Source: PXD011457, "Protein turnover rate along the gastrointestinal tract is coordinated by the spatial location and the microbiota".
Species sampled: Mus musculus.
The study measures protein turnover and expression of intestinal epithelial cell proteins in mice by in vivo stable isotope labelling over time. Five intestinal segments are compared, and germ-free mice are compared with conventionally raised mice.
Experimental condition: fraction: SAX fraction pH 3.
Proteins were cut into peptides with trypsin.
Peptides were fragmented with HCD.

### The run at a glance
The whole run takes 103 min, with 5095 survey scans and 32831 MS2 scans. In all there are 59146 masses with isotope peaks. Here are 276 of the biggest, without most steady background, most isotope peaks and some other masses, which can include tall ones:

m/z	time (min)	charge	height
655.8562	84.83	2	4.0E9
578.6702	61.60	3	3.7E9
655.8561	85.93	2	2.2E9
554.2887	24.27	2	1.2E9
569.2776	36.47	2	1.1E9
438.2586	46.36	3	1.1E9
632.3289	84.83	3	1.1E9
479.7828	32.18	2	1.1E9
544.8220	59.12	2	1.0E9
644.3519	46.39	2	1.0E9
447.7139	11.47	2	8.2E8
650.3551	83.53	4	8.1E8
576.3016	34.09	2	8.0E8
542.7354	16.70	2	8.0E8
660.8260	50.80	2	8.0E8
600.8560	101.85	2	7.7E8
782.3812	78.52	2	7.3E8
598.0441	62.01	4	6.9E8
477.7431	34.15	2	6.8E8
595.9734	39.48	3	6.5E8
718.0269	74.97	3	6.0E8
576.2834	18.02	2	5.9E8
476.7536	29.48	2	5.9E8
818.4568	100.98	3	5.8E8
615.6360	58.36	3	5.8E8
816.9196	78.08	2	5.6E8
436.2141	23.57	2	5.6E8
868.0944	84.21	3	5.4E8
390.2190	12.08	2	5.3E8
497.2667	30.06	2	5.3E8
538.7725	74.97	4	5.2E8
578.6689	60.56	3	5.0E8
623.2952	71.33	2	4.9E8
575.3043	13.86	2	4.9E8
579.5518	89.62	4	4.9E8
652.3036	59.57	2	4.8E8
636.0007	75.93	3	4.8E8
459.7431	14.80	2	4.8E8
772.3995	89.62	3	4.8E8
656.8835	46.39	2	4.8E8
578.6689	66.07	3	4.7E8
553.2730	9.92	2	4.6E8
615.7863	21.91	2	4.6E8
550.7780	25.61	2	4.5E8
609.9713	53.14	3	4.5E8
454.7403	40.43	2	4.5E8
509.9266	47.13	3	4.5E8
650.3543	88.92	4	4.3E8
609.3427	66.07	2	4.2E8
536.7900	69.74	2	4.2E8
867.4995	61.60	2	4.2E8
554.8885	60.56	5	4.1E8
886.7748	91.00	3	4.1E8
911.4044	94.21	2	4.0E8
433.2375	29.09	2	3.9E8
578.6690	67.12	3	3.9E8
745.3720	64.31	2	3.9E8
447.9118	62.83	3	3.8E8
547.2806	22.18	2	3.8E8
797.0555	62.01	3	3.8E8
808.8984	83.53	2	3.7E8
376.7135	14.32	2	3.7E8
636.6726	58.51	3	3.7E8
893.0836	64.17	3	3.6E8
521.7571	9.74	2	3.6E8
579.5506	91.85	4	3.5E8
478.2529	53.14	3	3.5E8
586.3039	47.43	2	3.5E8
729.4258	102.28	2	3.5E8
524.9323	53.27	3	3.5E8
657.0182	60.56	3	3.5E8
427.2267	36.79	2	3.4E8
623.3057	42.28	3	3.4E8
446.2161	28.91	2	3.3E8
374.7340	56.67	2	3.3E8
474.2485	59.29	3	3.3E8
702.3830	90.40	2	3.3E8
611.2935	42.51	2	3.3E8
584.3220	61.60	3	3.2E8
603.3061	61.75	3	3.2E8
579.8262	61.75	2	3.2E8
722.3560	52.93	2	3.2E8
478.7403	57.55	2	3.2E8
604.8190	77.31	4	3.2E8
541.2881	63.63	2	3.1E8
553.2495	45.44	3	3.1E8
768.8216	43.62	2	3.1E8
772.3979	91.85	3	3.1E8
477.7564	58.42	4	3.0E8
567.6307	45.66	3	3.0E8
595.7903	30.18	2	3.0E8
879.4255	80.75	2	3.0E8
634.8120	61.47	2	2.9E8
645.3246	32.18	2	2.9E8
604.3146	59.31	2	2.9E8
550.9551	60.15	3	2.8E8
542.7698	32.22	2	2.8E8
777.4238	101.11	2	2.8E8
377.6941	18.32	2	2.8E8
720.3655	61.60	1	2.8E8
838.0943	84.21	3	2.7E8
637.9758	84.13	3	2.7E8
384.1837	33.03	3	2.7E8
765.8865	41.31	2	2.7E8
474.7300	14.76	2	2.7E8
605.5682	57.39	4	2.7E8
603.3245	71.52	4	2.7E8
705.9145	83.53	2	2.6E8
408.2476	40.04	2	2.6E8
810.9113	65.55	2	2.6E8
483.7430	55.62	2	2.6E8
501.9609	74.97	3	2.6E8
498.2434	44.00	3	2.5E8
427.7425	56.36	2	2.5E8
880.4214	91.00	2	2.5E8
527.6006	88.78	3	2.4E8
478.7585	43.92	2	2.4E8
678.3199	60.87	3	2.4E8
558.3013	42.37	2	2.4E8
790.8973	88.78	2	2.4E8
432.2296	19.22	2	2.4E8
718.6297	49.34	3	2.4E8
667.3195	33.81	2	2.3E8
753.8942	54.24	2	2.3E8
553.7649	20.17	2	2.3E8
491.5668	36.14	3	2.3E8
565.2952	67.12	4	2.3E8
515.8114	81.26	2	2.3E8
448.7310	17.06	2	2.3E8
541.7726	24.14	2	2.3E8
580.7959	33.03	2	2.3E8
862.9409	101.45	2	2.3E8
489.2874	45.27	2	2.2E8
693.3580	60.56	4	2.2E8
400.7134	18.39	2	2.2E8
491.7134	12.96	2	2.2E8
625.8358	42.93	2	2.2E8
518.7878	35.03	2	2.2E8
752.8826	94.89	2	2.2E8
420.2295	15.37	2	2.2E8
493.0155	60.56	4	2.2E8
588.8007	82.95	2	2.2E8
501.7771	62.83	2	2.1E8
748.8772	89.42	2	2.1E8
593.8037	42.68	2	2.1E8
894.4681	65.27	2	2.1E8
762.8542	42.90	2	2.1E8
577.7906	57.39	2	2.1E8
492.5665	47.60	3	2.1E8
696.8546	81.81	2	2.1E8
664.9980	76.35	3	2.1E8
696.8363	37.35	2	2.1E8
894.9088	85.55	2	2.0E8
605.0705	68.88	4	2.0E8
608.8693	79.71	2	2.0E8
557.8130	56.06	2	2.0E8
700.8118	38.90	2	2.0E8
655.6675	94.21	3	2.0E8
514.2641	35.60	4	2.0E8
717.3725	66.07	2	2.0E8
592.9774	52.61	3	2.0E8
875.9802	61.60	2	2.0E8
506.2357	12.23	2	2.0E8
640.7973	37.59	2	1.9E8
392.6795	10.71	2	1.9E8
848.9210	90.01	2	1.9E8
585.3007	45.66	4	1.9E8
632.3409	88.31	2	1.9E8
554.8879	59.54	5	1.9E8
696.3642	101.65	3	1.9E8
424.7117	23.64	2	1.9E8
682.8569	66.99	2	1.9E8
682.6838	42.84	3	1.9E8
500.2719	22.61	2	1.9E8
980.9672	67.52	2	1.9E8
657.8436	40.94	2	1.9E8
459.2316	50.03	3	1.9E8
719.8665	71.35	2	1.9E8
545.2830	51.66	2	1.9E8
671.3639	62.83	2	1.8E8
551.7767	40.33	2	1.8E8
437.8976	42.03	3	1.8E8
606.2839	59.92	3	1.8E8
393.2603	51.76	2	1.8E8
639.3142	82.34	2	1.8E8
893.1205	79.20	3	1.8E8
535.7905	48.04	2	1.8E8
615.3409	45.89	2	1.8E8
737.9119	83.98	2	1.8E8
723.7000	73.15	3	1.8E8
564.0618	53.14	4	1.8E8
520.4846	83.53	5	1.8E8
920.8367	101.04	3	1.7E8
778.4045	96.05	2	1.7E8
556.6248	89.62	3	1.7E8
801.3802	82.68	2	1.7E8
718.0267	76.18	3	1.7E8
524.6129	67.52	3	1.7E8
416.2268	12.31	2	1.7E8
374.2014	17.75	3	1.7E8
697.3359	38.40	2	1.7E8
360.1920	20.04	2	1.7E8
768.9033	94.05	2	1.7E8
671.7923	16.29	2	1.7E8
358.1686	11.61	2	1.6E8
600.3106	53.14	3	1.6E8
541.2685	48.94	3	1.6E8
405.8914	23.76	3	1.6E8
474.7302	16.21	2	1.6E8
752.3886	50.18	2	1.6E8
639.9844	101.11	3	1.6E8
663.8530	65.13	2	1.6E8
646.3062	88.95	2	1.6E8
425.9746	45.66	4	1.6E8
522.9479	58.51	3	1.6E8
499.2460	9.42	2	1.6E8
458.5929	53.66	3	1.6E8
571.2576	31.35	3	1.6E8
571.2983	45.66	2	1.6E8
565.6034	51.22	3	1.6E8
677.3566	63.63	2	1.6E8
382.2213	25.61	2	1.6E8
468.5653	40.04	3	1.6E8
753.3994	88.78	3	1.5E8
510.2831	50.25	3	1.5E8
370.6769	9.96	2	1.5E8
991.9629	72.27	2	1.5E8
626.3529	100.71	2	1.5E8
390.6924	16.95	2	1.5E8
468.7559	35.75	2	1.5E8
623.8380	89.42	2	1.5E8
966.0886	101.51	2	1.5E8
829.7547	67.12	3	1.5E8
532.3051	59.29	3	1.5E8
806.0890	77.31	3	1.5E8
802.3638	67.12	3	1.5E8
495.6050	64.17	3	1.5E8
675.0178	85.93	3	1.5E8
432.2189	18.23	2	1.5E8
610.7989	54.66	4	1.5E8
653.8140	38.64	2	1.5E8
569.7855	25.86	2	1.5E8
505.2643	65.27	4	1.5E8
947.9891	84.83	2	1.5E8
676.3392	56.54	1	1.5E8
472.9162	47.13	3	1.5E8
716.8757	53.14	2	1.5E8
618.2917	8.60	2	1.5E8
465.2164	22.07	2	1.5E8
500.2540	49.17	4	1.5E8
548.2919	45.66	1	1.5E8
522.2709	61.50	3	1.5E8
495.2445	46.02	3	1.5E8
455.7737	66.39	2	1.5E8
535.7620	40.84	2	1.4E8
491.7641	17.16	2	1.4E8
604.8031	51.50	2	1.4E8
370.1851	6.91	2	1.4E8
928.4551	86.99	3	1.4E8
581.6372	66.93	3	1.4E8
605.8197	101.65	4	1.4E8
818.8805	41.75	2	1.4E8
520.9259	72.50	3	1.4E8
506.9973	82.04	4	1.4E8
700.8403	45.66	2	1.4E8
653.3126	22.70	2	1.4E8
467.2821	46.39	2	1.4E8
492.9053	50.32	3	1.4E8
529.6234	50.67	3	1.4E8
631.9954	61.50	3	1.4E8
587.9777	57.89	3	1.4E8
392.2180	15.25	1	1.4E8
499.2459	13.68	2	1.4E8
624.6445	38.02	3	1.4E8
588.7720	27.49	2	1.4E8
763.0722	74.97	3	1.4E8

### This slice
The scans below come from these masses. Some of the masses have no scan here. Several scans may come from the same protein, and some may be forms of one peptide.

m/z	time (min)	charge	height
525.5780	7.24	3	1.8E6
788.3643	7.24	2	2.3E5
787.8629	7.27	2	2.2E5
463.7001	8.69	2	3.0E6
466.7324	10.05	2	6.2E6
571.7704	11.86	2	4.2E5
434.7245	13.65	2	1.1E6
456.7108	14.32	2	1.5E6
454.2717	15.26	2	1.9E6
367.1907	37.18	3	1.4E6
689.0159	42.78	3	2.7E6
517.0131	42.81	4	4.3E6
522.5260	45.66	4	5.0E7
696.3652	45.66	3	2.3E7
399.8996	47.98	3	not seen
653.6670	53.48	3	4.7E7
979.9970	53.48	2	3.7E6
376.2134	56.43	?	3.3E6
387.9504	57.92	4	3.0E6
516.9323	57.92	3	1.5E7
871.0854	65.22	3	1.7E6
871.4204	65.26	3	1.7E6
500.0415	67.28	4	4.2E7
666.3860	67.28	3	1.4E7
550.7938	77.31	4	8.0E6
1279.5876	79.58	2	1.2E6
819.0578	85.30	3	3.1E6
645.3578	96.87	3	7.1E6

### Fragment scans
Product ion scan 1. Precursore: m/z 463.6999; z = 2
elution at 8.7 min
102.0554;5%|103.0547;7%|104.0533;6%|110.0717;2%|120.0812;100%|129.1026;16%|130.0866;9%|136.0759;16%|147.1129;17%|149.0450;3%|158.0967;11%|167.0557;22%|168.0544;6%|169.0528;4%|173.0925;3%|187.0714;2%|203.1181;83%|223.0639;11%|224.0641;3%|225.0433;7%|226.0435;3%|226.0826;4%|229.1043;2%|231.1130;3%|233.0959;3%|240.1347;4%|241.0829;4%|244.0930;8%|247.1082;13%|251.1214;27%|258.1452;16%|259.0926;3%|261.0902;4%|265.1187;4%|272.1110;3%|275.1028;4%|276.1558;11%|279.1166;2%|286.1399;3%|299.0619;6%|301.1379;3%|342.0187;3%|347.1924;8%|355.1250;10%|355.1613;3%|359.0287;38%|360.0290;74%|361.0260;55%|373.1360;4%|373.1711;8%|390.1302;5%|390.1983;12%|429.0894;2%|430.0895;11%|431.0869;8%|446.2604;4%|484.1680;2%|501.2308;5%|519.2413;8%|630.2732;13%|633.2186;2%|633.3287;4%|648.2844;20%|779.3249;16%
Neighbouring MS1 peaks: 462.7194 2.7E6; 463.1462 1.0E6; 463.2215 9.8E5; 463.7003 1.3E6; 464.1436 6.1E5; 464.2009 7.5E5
Peak annotations:
y1	147.1129
y2	276.1558
y3	390.1983
y4	519.2413
y5	648.2844
y6	779.3249
b2	279.1166
y1-H2O	129.1026
y1-NH3	130.0866
y2-H2O	258.1452
y3-NH3	373.1711
y4-H2O	501.2308
y5-H2O	630.2732
a2	251.1214
internal-EEN-H2O	355.1250
internal-EEN	373.1360
internal-MEE	390.1302
imm E	102.0554
imm M	104.0533
imm F	120.0812
Matches:
1. FMEENEK: 0.99

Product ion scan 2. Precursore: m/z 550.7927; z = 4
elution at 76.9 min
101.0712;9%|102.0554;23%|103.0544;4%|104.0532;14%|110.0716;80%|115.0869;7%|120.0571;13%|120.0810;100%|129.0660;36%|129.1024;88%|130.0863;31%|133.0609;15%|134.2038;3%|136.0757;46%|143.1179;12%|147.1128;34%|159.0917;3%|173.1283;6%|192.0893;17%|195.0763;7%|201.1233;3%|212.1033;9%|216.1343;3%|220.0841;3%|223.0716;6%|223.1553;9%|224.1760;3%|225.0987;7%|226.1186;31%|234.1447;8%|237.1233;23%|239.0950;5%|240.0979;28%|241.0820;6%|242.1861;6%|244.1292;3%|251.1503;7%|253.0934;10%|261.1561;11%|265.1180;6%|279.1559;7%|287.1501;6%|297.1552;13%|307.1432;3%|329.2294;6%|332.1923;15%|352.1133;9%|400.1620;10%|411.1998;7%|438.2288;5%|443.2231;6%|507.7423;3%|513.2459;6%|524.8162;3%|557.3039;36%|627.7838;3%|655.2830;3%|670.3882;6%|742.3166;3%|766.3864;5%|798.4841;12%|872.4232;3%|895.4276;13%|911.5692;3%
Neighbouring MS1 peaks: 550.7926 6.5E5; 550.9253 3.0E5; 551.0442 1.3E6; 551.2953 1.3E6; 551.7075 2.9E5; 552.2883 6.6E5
Peak annotations:
y1	147.1128
y2	261.1561
y3	332.1923
y5	557.3039
y5++	279.1559
y6	670.3882
y7	798.4841
y8	911.5692
y9++	524.8162
y1-H2O	129.1024
y1-NH3	130.0863
y2-NH3	244.1292
y4-NH3	443.2231
b2-H2O	240.0979
b2-NH3	241.0820
b7-H2O	872.4232
a1	102.0554
internal-SI-CO	173.1283
internal-SI	201.1233
internal-HI-CO	223.1553
internal-DH-CO	225.0987
internal-PQ	226.1186
internal-IK	242.1861
internal-HI	251.1503
internal-DH	253.0934
internal-PQA	297.1552
internal-FDH	400.1620
internal-PQAN	411.1998
internal-IFDH	513.2459
imm Q	101.0712
imm H	110.0716
imm F	120.0810
Matches:
1. EQEFRSIFDHIKLPQANK: 0.90

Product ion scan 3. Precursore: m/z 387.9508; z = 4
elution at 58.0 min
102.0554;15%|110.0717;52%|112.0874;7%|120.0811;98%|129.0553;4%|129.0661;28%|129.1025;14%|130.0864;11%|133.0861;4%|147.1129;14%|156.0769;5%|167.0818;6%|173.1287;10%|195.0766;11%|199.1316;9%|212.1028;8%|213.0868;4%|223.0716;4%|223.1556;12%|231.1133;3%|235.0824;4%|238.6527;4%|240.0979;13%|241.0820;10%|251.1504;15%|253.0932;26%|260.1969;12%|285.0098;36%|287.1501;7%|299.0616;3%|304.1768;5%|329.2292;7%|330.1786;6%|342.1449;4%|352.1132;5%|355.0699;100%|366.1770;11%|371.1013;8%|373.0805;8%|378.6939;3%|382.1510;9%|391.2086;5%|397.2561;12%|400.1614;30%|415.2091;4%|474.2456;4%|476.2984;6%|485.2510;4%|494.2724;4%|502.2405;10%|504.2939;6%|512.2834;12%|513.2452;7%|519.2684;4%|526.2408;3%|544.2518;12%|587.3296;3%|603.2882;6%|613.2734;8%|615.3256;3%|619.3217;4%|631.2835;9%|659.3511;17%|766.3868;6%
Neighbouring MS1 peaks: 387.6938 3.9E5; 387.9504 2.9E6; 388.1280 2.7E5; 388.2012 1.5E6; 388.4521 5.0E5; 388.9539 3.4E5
Compared with scan 2, the neutral mass is about 651.37 Da lighter. Shared peaks include that scan's y1. Moved by the same mass, divided by the ion's charge: that scan's y8 to 260.1969 (y2 here), y9++ to 199.1316 (y3++ here).
Peak annotations:
y1	147.1129
y2	260.1969
y3	397.2561
y3++	199.1316
y4	512.2834
y5	659.3511
y5++	330.1786
y1-H2O	129.1025
y1-NH3	130.0864
y4-H2O	494.2724
b2-H2O	240.0979
b2-NH3	241.0820
a1	102.0554
internal-DHI	366.1770
internal-FRS	391.2086
internal-FDH	400.1614
internal-FRSI	504.2939
internal-IFDH	513.2452
imm H	110.0717
imm R-NH3	112.0874
imm F	120.0811
Matches:
1. EQEFRSIFDHIK: 0.90

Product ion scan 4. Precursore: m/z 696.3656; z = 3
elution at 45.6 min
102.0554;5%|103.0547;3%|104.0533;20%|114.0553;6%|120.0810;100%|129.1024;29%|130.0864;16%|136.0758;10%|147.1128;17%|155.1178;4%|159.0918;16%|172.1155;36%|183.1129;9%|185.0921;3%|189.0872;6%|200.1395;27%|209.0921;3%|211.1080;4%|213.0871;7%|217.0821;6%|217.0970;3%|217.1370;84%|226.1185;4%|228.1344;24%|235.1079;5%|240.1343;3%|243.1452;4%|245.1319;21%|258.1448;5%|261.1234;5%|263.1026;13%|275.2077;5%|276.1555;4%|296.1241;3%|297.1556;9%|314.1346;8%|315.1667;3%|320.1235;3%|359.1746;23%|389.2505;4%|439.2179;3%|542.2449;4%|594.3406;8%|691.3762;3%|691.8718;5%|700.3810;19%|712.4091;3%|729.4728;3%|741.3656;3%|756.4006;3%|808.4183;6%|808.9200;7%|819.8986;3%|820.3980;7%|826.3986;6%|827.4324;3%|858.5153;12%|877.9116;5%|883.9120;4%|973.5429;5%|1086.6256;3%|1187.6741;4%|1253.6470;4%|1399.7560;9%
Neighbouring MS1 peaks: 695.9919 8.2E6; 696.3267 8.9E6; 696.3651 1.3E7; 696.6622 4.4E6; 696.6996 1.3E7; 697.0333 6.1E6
Peak annotations:
y1	147.1128
y2	275.2077
y3	389.2505
y6	729.4728
y7	858.5153
y8	973.5429
y9	1086.6256
y10	1187.6741
y10++	594.3406
y12	1399.7560
y12++	700.3810
y14++	808.4183
b2	245.1319
b3	359.1746
y1-H2O	129.1024
y1-NH3	130.0864
y12-H2O++	691.3762
y12-NH3++	691.8718
a2	217.1370
internal-SEP-H2O	296.1241
internal-NLS-H2O	297.1556
internal-SEP	314.1346
internal-NLS	315.1667
internal-PDTID	542.2449
imm E	102.0554
imm M	104.0533
y14++ isotope	808.9200
Matches:
1. MINLSEPDTIDERAINKK: 0.99

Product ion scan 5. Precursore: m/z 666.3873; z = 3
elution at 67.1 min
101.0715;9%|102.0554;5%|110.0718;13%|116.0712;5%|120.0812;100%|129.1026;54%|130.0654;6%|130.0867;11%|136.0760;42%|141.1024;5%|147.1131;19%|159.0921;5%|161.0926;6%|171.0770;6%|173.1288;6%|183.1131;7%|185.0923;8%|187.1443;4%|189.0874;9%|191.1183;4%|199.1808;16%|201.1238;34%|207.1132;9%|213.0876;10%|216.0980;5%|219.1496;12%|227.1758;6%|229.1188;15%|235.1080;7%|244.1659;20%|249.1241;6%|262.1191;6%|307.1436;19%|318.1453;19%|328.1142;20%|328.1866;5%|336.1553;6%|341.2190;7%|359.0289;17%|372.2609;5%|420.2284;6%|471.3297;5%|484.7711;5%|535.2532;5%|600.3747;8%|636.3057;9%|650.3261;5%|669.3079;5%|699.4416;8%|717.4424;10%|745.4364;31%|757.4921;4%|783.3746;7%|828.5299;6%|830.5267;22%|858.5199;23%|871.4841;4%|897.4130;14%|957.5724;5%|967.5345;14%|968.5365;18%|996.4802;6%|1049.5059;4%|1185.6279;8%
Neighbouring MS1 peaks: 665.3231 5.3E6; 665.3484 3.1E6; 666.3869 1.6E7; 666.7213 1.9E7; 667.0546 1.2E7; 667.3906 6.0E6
Peak annotations:
y1	147.1131
y2	244.1659
y3	372.2609
y4	471.3297
y5	600.3747
y6	699.4416
b7	745.4364
b8	858.5199
b11	1185.6279
y1-H2O	129.1026
y1-NH3	130.0867
y6-H2O++	341.2190
b4-NH3++	191.1183
a7	717.4424
a8	830.5267
internal-PDD	328.1142
internal-DLV	328.1866
internal-PDDLVE	669.3079
imm E	102.0554
imm Y	136.0760
Matches:
1. IGARIYALPDDLVEVKPK: 0.99

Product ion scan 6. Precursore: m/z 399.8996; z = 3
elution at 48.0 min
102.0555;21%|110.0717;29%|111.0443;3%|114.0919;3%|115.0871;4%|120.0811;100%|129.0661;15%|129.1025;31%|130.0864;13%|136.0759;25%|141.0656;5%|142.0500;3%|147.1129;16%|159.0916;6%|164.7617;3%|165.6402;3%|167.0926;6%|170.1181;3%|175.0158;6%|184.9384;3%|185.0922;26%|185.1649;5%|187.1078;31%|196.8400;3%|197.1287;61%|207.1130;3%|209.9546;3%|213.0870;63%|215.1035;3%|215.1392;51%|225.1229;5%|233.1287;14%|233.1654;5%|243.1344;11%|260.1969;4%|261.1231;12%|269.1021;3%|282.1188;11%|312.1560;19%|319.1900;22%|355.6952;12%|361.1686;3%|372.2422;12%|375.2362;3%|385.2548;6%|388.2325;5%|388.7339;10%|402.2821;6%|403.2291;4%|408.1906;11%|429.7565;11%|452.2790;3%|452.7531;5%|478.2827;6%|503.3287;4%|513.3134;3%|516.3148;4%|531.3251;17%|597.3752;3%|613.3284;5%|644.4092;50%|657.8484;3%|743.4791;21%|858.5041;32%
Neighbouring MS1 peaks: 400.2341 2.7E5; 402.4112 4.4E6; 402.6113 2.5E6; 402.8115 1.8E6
Peak annotations:
y1	147.1129
y3	402.2821
y4	531.3251
y5	644.4092
y6	743.4791
y6++	372.2422
y7	858.5041
y7++	429.7565
y8++	478.2827
y8+++	319.1900
b2	243.1344
y1-H2O	129.1025
y1-NH3	130.0864
y3-NH3	385.2548
y4-H2O	513.3134
b2-H2O	225.1229
a1	102.0555
a2	215.1392
internal-PDV	312.1560
Matches:
1. ELPDVLERVK: 0.99

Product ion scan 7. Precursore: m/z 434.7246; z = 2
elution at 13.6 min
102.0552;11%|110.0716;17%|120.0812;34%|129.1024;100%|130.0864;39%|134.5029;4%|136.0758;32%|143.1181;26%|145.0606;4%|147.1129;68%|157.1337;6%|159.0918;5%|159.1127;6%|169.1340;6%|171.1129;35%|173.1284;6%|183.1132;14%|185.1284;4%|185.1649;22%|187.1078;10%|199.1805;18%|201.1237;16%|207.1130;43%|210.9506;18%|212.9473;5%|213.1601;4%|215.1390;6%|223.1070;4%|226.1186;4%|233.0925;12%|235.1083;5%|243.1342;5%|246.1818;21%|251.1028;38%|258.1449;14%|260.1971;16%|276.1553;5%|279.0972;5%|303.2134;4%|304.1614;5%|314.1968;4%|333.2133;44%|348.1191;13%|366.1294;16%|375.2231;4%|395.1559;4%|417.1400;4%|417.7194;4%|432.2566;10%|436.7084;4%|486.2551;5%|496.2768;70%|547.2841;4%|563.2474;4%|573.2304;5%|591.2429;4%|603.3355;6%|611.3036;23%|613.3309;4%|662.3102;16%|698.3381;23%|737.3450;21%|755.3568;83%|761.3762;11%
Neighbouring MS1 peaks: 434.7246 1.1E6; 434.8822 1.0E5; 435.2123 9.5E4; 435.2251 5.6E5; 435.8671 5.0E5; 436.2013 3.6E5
Peak annotations:
y1	147.1129
y4	496.2768
y5	611.3036
y7	755.3568
b2	201.1237
b3	258.1449
y1-H2O	129.1024
y1-NH3	130.0864
y7-H2O	737.3450
b2-H2O	183.1132
a2	173.1284
imm Y	136.0758
Matches:
1. ISGDSVYK: 0.95

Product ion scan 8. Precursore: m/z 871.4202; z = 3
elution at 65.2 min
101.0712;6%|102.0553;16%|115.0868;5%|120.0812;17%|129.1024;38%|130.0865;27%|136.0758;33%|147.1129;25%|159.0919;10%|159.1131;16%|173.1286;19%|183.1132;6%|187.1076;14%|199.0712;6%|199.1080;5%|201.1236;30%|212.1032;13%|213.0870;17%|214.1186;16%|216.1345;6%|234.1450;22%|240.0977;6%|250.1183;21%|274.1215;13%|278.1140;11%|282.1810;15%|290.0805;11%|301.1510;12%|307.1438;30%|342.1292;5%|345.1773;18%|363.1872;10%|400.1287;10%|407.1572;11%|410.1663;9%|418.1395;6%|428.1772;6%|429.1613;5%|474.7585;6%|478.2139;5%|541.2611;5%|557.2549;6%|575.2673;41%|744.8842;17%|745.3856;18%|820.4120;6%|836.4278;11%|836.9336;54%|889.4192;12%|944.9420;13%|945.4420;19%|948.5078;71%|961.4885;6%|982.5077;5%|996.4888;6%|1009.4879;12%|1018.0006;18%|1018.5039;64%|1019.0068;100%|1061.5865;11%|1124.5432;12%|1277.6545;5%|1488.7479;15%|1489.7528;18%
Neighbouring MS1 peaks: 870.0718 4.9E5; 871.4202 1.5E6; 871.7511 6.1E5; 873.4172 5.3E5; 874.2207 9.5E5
Peak annotations:
y1	147.1129
y2	307.1438
y7	948.5078
y7++	474.7585
y8	1061.5865
y10	1277.6545
y12	1488.7479
y12++	744.8842
y14++	889.4192
b2	201.1236
y1-H2O	129.1024
y1-NH3	130.0865
y15-NH3++	944.9420
b2-H2O	183.1132
b3-H2O	282.1810
a2	173.1286
internal-SVN	301.1510
internal-EQC(cam)-H2O	400.1287
internal-NYE	407.1572
internal-EQC(cam)	418.1395
internal-EPNS	428.1772
internal-PNSEL	541.2611
imm Q	101.0712
imm E	102.0553
imm F	120.0812
imm Y	136.0758
y12++ isotope	745.3856
y15-NH3++ isotope	945.4420
y12 isotope	1489.7528
Matches:
1. LSVNYEQC(cam)EPNSELPQRFIC(cam)K via the M+1 peak: 0.85
2. something else: 0.15

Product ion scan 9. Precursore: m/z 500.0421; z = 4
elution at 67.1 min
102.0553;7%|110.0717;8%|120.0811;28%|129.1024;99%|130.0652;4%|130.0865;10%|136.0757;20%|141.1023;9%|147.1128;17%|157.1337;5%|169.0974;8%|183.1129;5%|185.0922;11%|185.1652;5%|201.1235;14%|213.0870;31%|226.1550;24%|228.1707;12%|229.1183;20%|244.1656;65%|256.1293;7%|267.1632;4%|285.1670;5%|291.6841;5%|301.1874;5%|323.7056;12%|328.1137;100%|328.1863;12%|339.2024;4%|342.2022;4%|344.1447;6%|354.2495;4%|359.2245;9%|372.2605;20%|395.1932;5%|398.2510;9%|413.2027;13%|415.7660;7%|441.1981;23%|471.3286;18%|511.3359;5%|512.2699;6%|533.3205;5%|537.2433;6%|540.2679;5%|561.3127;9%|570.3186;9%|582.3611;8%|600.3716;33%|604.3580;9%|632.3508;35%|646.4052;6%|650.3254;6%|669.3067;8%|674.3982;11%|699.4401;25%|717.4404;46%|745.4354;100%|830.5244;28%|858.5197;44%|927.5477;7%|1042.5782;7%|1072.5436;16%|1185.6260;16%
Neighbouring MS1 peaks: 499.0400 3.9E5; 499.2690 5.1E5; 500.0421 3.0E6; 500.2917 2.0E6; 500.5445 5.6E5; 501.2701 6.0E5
Same neutral mass as scan 5, at another charge and at about the same time. Shared peaks include scan 5's b8, b11, y1, y2, y3, y4, y5 and y6.
Peak annotations:
y1	147.1128
y2	244.1656
y3	372.2605
y4	471.3286
y5	600.3716
y6	699.4401
y8	927.5477
y9	1042.5782
y10++	570.3186
b4	398.2510
b5	511.3359
b6	674.3982
b7	745.4354
b8	858.5197
b11	1185.6260
y1-H2O	129.1024
y1-NH3	130.0865
y2-H2O	226.1550
y3-H2O	354.2495
y5-H2O	582.3611
y5-H2O++	291.6841
y10-H2O++	561.3127
a6	646.4052
a7	717.4404
a8	830.5244
internal-GAR	285.1670
internal-PDD	328.1137
internal-DLV	328.1863
internal-LVE	342.2022
internal-DDL	344.1447
internal-LPDD	441.1981
internal-PDDLV	540.2679
internal-PDDLVE	669.3067
imm E	102.0553
imm Y	136.0757
Matches:
1. IGARIYALPDDLVEVKPK: 0.99

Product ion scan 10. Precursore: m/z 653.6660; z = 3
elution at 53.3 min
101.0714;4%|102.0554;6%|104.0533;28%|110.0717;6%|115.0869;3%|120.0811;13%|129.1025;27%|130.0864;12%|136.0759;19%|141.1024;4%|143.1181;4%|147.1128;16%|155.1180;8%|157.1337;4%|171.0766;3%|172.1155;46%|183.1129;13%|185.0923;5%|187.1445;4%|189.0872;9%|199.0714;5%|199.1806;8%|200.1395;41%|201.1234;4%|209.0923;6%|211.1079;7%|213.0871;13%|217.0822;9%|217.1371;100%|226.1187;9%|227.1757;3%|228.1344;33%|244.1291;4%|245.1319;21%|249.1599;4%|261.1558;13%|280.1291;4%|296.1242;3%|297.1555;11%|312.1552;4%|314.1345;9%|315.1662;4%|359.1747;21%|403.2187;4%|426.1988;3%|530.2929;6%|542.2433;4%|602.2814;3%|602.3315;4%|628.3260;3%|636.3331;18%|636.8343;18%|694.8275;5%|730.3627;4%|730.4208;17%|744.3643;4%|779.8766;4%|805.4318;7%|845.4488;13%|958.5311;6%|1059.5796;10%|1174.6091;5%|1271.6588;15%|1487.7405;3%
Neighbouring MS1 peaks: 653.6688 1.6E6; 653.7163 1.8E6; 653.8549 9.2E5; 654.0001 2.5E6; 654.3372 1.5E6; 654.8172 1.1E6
Compared with scan 4, this peptide measures about 128.10 Da lighter. Recurring here: scan 4's b2, b3 and y1. Moved by the same mass: that scan's y3 to 261.1558 (y2 here), y7 to 730.4208 (y6 here), y8 to 845.4488 (y7 here), y9 to 958.5311 (y8 here), y10 to 1059.5796 (y9 here).
Peak annotations:
y1	147.1128
y2	261.1558
y6	730.4208
y7	845.4488
y8	958.5311
y9	1059.5796
y9++	530.2929
y10	1174.6091
y11	1271.6588
y11++	636.3331
y13	1487.7405
y13++	744.3643
b2	245.1319
b3	359.1747
y1-H2O	129.1025
y1-NH3	130.0864
y2-NH3	244.1291
a2	217.1371
internal-LS-H2O	183.1129
internal-PD-CO	185.0923
internal-SE-CO	189.0872
internal-SE-H2O	199.0714
internal-IN-CO	200.1395
internal-LS	201.1234
internal-PD	213.0871
internal-SE	217.0822
internal-IN	228.1344
internal-SEP-H2O	296.1242
internal-NLS-H2O	297.1555
internal-SEP	314.1345
internal-NLS	315.1662
internal-PDTID	542.2433
imm E	102.0554
imm M	104.0533
y11++ isotope	636.8343
Matches:
1. MINLSEPDTIDERAINK: 0.99

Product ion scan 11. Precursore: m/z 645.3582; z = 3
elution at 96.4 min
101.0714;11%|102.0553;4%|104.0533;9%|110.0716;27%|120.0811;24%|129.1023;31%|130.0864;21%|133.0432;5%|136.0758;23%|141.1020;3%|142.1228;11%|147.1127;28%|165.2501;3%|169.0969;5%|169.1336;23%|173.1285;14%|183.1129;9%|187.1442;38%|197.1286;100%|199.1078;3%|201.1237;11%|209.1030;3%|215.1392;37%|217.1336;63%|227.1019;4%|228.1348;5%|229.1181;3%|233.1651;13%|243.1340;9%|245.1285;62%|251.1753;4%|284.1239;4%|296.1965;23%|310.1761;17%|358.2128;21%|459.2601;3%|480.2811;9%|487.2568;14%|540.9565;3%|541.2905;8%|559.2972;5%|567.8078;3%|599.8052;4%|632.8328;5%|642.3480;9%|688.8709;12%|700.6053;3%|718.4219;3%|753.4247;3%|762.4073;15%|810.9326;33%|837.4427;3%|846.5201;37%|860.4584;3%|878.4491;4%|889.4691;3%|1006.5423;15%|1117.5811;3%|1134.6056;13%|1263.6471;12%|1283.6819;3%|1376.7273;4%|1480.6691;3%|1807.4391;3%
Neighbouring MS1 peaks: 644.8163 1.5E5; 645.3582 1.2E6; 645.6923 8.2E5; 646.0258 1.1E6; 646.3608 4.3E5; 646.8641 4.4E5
Peak annotations:
y1	147.1127
y2	310.1761
y4	480.2811
y7	846.5201
y8	1006.5423
y9	1134.6056
y9++	567.8078
y10	1263.6471
y11	1376.7273
y11++	688.8709
y12++	762.4073
y13++	810.9326
y13+++	540.9565
y14++	860.4584
b2	215.1392
y1-H2O	129.1023
y1-NH3	130.0864
y9-NH3	1117.5811
y9-NH3++	559.2972
b2-H2O	197.1286
b3-H2O	296.1965
a2	187.1442
internal-TV-CO	173.1285
internal-TV-H2O	183.1129
internal-TV	201.1237
internal-PF-CO	217.1336
internal-LE	243.1340
internal-PF	245.1285
internal-PFL	358.2128
internal-PFLE	487.2568
imm Q	101.0714
imm E	102.0553
imm F	120.0811
imm C(cam)	133.0432
imm Y	136.0758
Matches:
1. ITVPFLEQC(cam)PIRGLYK: 0.99

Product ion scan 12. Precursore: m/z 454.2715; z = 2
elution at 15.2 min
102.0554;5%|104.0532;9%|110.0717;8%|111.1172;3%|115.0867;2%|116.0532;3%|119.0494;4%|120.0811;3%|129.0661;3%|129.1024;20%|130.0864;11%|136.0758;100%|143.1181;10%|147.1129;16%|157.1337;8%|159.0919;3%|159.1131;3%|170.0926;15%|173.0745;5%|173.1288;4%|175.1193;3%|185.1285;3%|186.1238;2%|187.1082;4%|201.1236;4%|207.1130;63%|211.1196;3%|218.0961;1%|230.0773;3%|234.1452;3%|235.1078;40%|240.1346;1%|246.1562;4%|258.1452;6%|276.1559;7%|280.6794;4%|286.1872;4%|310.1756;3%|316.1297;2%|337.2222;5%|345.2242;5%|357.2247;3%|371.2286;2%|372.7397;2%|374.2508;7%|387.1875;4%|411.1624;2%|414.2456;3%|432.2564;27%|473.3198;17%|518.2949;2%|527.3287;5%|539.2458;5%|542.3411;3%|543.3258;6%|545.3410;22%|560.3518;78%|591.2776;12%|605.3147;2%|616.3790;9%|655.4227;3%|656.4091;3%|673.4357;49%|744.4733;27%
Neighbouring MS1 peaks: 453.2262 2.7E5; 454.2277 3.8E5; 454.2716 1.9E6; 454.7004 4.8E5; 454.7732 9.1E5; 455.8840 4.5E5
Peak annotations:
y1	147.1129
y3	374.2508
y4	473.3198
y5	560.3518
y5++	280.6794
y6	673.4357
y6++	337.2222
y7	744.4733
y7++	372.7397
b2	235.1078
y1-H2O	129.1024
y1-NH3	130.0864
y2-NH3	286.1872
y3-NH3	357.2247
y5-H2O	542.3411
y5-NH3	543.3258
y6-H2O	655.4227
y6-NH3	656.4091
a2	207.1130
internal-AI-CO	157.1337
internal-SV-CO	159.1131
internal-IS-CO	173.1288
internal-AI	185.1285
internal-SV	187.1082
internal-IS	201.1236
internal-SVA-H2O	240.1346
internal-SVA	258.1452
internal-AISV	371.2286
internal-SVAR	414.2456
imm Y	136.0758
Matches:
1. YAISVARK: 0.99

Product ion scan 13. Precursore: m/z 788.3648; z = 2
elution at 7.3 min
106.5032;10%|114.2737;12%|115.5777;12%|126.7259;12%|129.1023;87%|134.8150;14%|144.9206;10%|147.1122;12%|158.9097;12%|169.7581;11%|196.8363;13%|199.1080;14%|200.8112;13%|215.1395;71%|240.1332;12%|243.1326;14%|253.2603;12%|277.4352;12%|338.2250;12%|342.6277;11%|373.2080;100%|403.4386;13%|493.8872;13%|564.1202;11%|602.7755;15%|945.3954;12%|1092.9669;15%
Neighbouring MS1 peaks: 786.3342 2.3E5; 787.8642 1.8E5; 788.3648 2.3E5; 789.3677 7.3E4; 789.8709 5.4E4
Peak annotations:
y1	147.1122
y3	373.2080
b2	243.1326
y1-H2O	129.1023
a2	215.1395
Matches:
1. ELEGKGDSEEQPEK via the M+1 peak: 0.60
2. something else: 0.40

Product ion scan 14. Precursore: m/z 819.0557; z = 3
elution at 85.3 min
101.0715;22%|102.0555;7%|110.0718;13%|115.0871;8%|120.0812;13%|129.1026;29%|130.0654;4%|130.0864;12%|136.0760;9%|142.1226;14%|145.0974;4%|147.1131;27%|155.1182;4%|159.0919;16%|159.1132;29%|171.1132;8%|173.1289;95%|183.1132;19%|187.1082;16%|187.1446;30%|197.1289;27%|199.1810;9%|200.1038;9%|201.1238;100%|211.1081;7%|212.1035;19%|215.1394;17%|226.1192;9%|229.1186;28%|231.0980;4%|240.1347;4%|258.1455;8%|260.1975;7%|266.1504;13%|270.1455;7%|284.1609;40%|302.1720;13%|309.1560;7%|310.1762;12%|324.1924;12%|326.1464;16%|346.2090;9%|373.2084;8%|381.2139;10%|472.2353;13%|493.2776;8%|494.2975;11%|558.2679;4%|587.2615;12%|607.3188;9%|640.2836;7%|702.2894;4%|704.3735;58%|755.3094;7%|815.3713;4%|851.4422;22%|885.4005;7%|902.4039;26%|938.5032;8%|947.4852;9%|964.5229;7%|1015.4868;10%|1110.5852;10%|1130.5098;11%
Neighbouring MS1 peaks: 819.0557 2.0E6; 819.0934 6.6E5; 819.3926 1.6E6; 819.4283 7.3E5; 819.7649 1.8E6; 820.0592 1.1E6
Peak annotations:
y1	147.1131
y4	472.2353
y5	587.2615
y6	702.2894
y7	815.3713
y8	902.4039
y9	1015.4868
y10	1130.5098
y15++	885.4005
b2	229.1186
y1-H2O	129.1026
y1-NH3	130.0864
b2-H2O	211.1081
b3-H2O	324.1924
b4-H2O	381.2139
a1	102.0555
a2	201.1238
internal-LGS-H2O	240.1347
internal-LGS	258.1455
internal-PNN	326.1464
internal-PNNWQ	640.2836
internal-PNNWQD	755.3094
imm Q	101.0715
imm H	110.0718
imm W	159.0919
Matches:
1. EVLGSSLPNNWQDISLDDGHMK: 0.90

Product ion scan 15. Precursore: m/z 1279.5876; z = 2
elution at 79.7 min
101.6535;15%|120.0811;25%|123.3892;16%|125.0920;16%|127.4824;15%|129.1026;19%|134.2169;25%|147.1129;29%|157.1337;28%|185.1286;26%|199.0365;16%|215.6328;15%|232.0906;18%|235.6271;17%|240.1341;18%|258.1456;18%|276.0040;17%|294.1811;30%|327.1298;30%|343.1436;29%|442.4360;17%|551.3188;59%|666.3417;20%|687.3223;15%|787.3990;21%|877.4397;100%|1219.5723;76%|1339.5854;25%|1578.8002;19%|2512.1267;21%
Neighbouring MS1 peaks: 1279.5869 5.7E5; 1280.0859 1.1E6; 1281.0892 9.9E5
Peak annotations:
y1	147.1129
y2	294.1811
y5	551.3188
y6	666.3417
y8	877.4397
y11	1219.5723
b2	185.1286
b12	1339.5854
y1-H2O	129.1026
a2	157.1337
internal-GSL-H2O	240.1341
internal-GSL	258.1456
internal-PND	327.1298
internal-PMN	343.1436
imm F	120.0811
Matches:
1. ALENDADC(cam)SHLLPMNPNDGSLFK: 0.90

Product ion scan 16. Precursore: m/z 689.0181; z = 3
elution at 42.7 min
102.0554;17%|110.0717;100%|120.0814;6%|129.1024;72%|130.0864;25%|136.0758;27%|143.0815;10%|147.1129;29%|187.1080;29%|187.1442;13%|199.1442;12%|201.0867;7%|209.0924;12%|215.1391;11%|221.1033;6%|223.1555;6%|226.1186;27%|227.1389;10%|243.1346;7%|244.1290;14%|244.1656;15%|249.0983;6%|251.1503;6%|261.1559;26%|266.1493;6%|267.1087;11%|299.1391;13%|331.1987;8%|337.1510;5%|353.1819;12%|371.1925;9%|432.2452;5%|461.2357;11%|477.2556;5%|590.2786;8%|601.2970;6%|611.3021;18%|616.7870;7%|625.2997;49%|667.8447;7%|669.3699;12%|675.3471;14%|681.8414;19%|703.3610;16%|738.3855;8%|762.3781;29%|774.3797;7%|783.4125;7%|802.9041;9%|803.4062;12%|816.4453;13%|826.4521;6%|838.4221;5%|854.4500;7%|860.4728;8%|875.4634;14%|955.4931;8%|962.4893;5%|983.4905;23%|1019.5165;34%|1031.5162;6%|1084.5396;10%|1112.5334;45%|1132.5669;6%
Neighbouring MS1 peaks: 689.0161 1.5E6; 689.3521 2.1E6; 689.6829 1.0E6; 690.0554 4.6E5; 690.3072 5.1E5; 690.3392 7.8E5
Peak annotations:
y1	147.1129
y2	261.1559
y4	461.2357
y5	590.2786
y6	703.3610
y7	816.4453
y8++	477.2556
b6	669.3699
b7	783.4125
b8	854.4500
b9	983.4905
b10	1112.5334
b11++	625.2997
b12++	681.8414
b13++	738.3855
b14++	802.9041
b15++	838.4221
y1-H2O	129.1024
y1-NH3	130.0864
y2-NH3	244.1290
b11-NH3++	616.7870
a8	826.4521
a9	955.4931
a10	1084.5396
internal-AE	201.0867
internal-LE-CO	215.1391
internal-HL-CO	223.1555
internal-LE	243.1346
internal-EH-H2O	249.0983
internal-HL	251.1503
internal-EH	267.1087
imm E	102.0554
imm H	110.0717
b14++ isotope	803.4062
Matches:
1. LGLRNDNAEEHLLEAENK: 0.99

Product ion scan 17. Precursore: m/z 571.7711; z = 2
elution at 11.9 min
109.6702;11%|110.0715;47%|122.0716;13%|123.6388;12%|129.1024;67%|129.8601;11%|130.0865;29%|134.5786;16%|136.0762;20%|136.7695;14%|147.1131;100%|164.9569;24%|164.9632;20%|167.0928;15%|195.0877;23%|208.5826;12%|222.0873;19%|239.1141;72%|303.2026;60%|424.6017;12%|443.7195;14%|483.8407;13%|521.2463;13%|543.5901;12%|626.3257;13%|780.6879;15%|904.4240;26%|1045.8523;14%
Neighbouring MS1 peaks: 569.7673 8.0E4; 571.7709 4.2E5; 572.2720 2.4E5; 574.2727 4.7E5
Peak annotations:
y1	147.1131
y3	303.2026
y8	904.4240
y9++	521.2463
b2	239.1141
y1-H2O	129.1024
y1-NH3	130.0865
imm H	110.0715
Matches:
1. THEDELDGVK: 0.90

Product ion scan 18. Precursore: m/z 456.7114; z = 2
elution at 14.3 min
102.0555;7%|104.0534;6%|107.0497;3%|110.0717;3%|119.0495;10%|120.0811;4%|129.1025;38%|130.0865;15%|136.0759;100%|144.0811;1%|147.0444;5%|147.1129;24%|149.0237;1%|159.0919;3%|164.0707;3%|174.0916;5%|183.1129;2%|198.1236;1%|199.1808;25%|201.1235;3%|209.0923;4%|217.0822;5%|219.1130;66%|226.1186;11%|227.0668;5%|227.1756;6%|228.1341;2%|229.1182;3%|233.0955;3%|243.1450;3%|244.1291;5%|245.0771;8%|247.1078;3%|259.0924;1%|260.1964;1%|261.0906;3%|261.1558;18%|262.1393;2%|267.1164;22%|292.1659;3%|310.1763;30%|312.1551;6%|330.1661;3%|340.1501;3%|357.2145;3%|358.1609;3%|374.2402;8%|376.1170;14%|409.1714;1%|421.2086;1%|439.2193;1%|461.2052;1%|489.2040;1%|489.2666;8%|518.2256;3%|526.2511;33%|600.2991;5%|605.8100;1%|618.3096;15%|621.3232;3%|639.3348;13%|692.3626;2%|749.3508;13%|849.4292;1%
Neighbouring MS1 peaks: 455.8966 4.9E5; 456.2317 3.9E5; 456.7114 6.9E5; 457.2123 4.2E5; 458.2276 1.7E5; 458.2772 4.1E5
Peak annotations:
y1	147.1129
y2	261.1558
y3	374.2402
y4	489.2666
y5	618.3096
y6	749.3508
y1-H2O	129.1025
y1-NH3	130.0865
y2-H2O	243.1450
y2-NH3	244.1291
y3-NH3	357.2145
y5-H2O	600.2991
a2	267.1164
internal-EDL-H2O	340.1501
internal-EDL	358.1609
internal-MED	376.1170
internal-MEDL	489.2040
imm E	102.0555
imm M	104.0534
imm Y	136.0759
Matches:
1. YMEDLNK: 0.99

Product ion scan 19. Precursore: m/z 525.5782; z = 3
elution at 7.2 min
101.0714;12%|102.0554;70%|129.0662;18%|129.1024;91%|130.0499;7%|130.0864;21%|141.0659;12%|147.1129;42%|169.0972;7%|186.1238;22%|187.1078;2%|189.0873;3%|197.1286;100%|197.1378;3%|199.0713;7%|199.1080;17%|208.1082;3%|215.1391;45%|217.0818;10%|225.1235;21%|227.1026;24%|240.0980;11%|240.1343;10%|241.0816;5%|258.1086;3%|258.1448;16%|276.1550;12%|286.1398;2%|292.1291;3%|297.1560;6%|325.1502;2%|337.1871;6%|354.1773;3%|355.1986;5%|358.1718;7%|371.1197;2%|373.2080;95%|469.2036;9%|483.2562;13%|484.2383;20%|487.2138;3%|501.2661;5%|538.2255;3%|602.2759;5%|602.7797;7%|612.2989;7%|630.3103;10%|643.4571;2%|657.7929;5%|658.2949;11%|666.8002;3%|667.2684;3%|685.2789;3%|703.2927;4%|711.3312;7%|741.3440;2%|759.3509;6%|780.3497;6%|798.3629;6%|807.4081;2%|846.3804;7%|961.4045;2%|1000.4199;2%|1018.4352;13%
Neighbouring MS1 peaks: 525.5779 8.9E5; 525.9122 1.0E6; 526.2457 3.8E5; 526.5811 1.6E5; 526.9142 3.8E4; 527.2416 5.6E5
Peak annotations:
y1	147.1129
y2	276.1550
y3	373.2080
y3++	187.1078
y4	501.2661
y5	630.3103
y6	759.3509
y7	846.3804
y8	961.4045
y9	1018.4352
y11++	602.2759
y12++	666.8002
y1-H2O	129.1024
y1-NH3	130.0864
y2-H2O	258.1448
y3-H2O	355.1986
y4-H2O	483.2562
y4-NH3	484.2383
y5-H2O	612.2989
y6-H2O	741.3440
y9-H2O	1000.4199
y12-H2O++	657.7929
b2-H2O	225.1235
b7-H2O	711.3312
b8-H2O	798.3629
a1	102.0554
a2	215.1391
internal-GK	186.1238
internal-SE-CO	189.0873
internal-SE-H2O	199.0713
internal-PE-CO	199.1080
internal-SE	217.0818
internal-PE	227.1026
internal-EQ-H2O	240.0980
internal-EQ	258.1086
internal-GKGD	358.1718
imm Q	101.0714
y11++ isotope	602.7797
Matches:
1. ELEGKGDSEEQPEK: 0.99

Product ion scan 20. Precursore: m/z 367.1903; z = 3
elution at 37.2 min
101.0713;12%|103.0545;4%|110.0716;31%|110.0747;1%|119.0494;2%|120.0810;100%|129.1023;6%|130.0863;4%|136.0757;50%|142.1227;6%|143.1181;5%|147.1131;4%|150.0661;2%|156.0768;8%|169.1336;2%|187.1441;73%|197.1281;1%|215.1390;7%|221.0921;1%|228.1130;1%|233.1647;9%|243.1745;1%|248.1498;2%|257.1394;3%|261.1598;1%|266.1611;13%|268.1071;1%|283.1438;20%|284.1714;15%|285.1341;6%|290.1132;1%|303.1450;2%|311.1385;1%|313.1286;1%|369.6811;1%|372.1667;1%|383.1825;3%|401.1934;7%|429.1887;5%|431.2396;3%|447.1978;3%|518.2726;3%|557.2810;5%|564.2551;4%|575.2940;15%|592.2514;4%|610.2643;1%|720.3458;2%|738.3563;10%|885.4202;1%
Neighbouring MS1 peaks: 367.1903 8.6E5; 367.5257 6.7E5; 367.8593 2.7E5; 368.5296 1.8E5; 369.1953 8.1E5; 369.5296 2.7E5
Peak annotations:
y1	147.1131
y2	284.1714
y3	431.2396
y4	518.2726
y5	575.2940
y6	738.3563
y6++	369.6811
y7	885.4202
b2	215.1390
y1-H2O	129.1023
y1-NH3	130.0863
y2-H2O	266.1611
y5-H2O	557.2810
y6-H2O	720.3458
b2-H2O	197.1281
a2	187.1441
internal-YG	221.0921
internal-LF-CO	233.1647
internal-FH-CO	257.1394
internal-LF	261.1598
internal-FY-CO	283.1438
internal-FH	285.1341
internal-FY	311.1385
internal-SFH	372.1667
internal-GSFH	429.1887
imm H	110.0716
imm F	120.0810
imm Y	136.0757
Matches:
1. TLFYGSFHK: 0.99

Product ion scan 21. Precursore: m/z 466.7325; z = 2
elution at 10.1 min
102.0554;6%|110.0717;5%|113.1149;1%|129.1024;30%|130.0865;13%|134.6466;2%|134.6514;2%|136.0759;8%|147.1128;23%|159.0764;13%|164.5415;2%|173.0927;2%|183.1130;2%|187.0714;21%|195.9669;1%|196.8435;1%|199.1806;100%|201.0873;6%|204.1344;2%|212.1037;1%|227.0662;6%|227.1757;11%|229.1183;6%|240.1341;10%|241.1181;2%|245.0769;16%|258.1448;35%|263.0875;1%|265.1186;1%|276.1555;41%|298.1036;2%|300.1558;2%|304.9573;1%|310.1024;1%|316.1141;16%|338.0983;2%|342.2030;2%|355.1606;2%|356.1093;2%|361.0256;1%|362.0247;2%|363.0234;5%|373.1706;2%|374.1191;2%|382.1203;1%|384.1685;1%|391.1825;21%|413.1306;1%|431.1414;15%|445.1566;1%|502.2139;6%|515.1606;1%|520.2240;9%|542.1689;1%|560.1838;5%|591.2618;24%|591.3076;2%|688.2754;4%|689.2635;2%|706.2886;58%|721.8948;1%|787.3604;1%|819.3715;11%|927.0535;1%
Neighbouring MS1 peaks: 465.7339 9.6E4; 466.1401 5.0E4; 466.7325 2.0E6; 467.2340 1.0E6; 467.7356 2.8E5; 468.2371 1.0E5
Peak annotations:
y1	147.1128
y2	276.1555
y3	391.1825
y4	520.2240
y5	591.2618
y6	706.2886
y7	819.3715
b2	227.1757
b3	342.2030
y1-H2O	129.1024
y1-NH3	130.0865
y2-H2O	258.1448
y3-H2O	373.1706
y4-H2O	502.2139
y6-H2O	688.2754
y6-NH3	689.2635
a2	199.1806
internal-DA-CO	159.0764
internal-AE-CO	173.0927
internal-DA	187.0714
internal-AE	201.0873
internal-ED-H2O	227.0662
internal-ID	229.1183
internal-ED	245.0769
internal-DAE-H2O	298.1036
internal-IDA	300.1558
internal-DAE	316.1141
internal-EDE-H2O	356.1093
internal-EDE	374.1191
internal-DAED	431.1414
internal-AEDE	445.1566
imm E	102.0554
Matches:
1. LIDAEDEK: 0.99

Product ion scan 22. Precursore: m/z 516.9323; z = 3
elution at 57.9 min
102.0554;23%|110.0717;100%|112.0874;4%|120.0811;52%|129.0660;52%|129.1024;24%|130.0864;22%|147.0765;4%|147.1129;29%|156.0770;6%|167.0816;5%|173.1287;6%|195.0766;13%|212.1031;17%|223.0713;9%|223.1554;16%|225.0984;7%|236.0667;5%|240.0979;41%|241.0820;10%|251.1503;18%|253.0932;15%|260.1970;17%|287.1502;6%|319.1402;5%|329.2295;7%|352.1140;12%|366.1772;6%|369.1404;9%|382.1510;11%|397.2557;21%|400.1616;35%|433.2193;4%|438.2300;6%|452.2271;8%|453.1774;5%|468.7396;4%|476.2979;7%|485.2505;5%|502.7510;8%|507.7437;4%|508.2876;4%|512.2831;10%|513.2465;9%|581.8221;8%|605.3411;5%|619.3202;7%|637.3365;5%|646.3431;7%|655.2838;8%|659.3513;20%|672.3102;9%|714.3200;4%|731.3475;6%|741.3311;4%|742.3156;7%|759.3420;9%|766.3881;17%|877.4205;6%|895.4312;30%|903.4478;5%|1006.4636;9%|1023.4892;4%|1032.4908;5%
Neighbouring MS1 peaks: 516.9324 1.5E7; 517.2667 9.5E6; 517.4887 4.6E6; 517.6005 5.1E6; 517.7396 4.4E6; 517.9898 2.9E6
Same neutral mass as scan 3, at another charge and at about the same time. Recurring here: scan 3's y1, y2, y3, y4 and y5.
Peak annotations:
y1	147.1129
y2	260.1970
y3	397.2557
y4	512.2831
y5	659.3513
y8++	508.2876
y9++	581.8221
y10++	646.3431
y1-H2O	129.1024
y1-NH3	130.0864
y10-H2O++	637.3365
b2-H2O	240.0979
b2-NH3	241.0820
b3-H2O	369.1404
b5-H2O	672.3102
b6-H2O	759.3420
a1	102.0554
internal-HI-CO	223.1554
internal-DH-CO	225.0984
internal-HI	251.1503
internal-DH	253.0932
internal-DHI	366.1772
internal-FDH	400.1616
internal-EFR	433.2193
internal-IFDH	513.2465
imm H	110.0717
imm R-NH3	112.0874
imm F	120.0811
Matches:
1. EQEFRSIFDHIK: 0.99

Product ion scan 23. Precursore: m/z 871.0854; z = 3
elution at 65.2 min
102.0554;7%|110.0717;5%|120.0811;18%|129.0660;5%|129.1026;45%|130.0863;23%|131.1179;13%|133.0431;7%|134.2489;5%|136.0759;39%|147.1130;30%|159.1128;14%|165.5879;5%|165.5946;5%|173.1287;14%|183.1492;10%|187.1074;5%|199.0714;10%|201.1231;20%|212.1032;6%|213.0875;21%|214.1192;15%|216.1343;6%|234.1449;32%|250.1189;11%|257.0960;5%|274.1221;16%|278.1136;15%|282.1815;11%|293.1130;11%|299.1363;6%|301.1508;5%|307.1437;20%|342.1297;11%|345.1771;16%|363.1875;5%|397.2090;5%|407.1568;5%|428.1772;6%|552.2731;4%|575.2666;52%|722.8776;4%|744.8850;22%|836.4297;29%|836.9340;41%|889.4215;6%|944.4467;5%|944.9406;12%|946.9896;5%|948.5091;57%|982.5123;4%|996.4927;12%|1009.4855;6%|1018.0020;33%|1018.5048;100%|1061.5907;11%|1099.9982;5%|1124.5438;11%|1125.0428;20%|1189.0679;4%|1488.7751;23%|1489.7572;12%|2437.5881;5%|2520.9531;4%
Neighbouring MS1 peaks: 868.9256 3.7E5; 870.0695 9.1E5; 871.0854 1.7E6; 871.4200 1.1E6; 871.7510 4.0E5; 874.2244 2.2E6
Peak annotations:
y1	147.1130
y2	307.1437
y7	948.5091
y8	1061.5907
y12	1488.7751
y12++	744.8850
y14++	889.4215
b2	201.1231
y1-H2O	129.1026
y1-NH3	130.0863
y15-H2O++	944.4467
y15-NH3++	944.9406
b3-H2O	282.1815
b4-NH3	397.2090
a2	173.1287
internal-PNS	299.1363
internal-SVN	301.1508
internal-NYE	407.1568
internal-EPNS	428.1772
imm E	102.0554
imm F	120.0811
imm C(cam)	133.0431
imm Y	136.0759
Matches:
1. LSVNYEQC(cam)EPNSELPQRFIC(cam)K: 0.90

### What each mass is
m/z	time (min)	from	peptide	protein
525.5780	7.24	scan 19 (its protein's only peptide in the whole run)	ELEGKGDSEEQPEK	Arid1b (rests on one peptide)
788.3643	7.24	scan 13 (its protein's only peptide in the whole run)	ELEGKGDSEEQPEK via the M+1 peak (uncertain)	Arid1b, if the peptide is right (rests on one peptide)
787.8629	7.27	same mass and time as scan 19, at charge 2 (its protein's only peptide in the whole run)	ELEGKGDSEEQPEK	Arid1b (rests on one peptide)
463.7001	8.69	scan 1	FMEENEK	Bcap29
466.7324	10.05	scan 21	LIDAEDEK	Rabgap1
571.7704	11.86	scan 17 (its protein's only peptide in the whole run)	THEDELDGVK	Ccpg1 (rests on one peptide)
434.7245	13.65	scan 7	ISGDSVYK	Mtrf1
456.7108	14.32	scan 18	YMEDLNK	Mtrf1
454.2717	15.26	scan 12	YAISVARK	Pls1
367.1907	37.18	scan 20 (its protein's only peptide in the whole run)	TLFYGSFHK	Col12a1 (rests on one peptide)
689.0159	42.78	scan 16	LGLRNDNAEEHLLEAENK	Bcap29
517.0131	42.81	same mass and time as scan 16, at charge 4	LGLRNDNAEEHLLEAENK	Bcap29
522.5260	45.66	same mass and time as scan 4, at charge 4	MINLSEPDTIDERAINKK	Pls1
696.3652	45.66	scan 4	MINLSEPDTIDERAINKK	Pls1
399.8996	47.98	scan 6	ELPDVLERVK	Prep
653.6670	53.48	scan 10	MINLSEPDTIDERAINK	Pls1
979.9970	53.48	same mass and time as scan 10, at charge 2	MINLSEPDTIDERAINK	Pls1
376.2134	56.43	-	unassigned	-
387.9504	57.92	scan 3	EQEFRSIFDHIK	Bclaf1
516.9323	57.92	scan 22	EQEFRSIFDHIK	Bclaf1
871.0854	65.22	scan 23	LSVNYEQC(cam)EPNSELPQRFIC(cam)K	Eif2ak2
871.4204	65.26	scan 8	LSVNYEQC(cam)EPNSELPQRFIC(cam)K via the M+1 peak	Eif2ak2
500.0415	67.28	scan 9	IGARIYALPDDLVEVKPK	Pls1
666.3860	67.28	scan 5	IGARIYALPDDLVEVKPK	Pls1
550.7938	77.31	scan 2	EQEFRSIFDHIKLPQANK	Bclaf1
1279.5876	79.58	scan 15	ALENDADC(cam)SHLLPMNPNDGSLFK	Pls1
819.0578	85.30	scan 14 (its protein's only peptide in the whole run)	EVLGSSLPNNWQDISLDDGHMK	Mrpl50 (rests on one peptide)
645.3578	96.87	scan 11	ITVPFLEQC(cam)PIRGLYK	Prep

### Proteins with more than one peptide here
- Scans 1 and 16: 2 peptides of B-cell receptor-associated protein 29 (Bcap29, Q61334). These scans cover residues 151-157 and 160-177 of its 240 residues.
- Scans 2, 3 and 22: 2 peptides of Bcl-2-associated transcription factor 1 (Bclaf1, Q8K019). These scans cover residues 580-597 of its 919 residues.
- Scans 4, 5, 9, 10, 12 and 15: 5 peptides of Plastin-1 (Pls1, Q3V0K9). These scans cover residues 135-157, 168-185 and 587-612 of its 630 residues.
- Scans 6 and 11: 2 peptides of Prolyl endopeptidase (Prep, Q9QUR6). These scans cover residues 49-64 and 163-172 of its 710 residues.
- Scans 7 and 18: 2 peptides of Peptide chain release factor 1, mitochondrial (Mtrf1, Q8K126). These scans cover residues 79-85 and 243-250 of its 446 residues.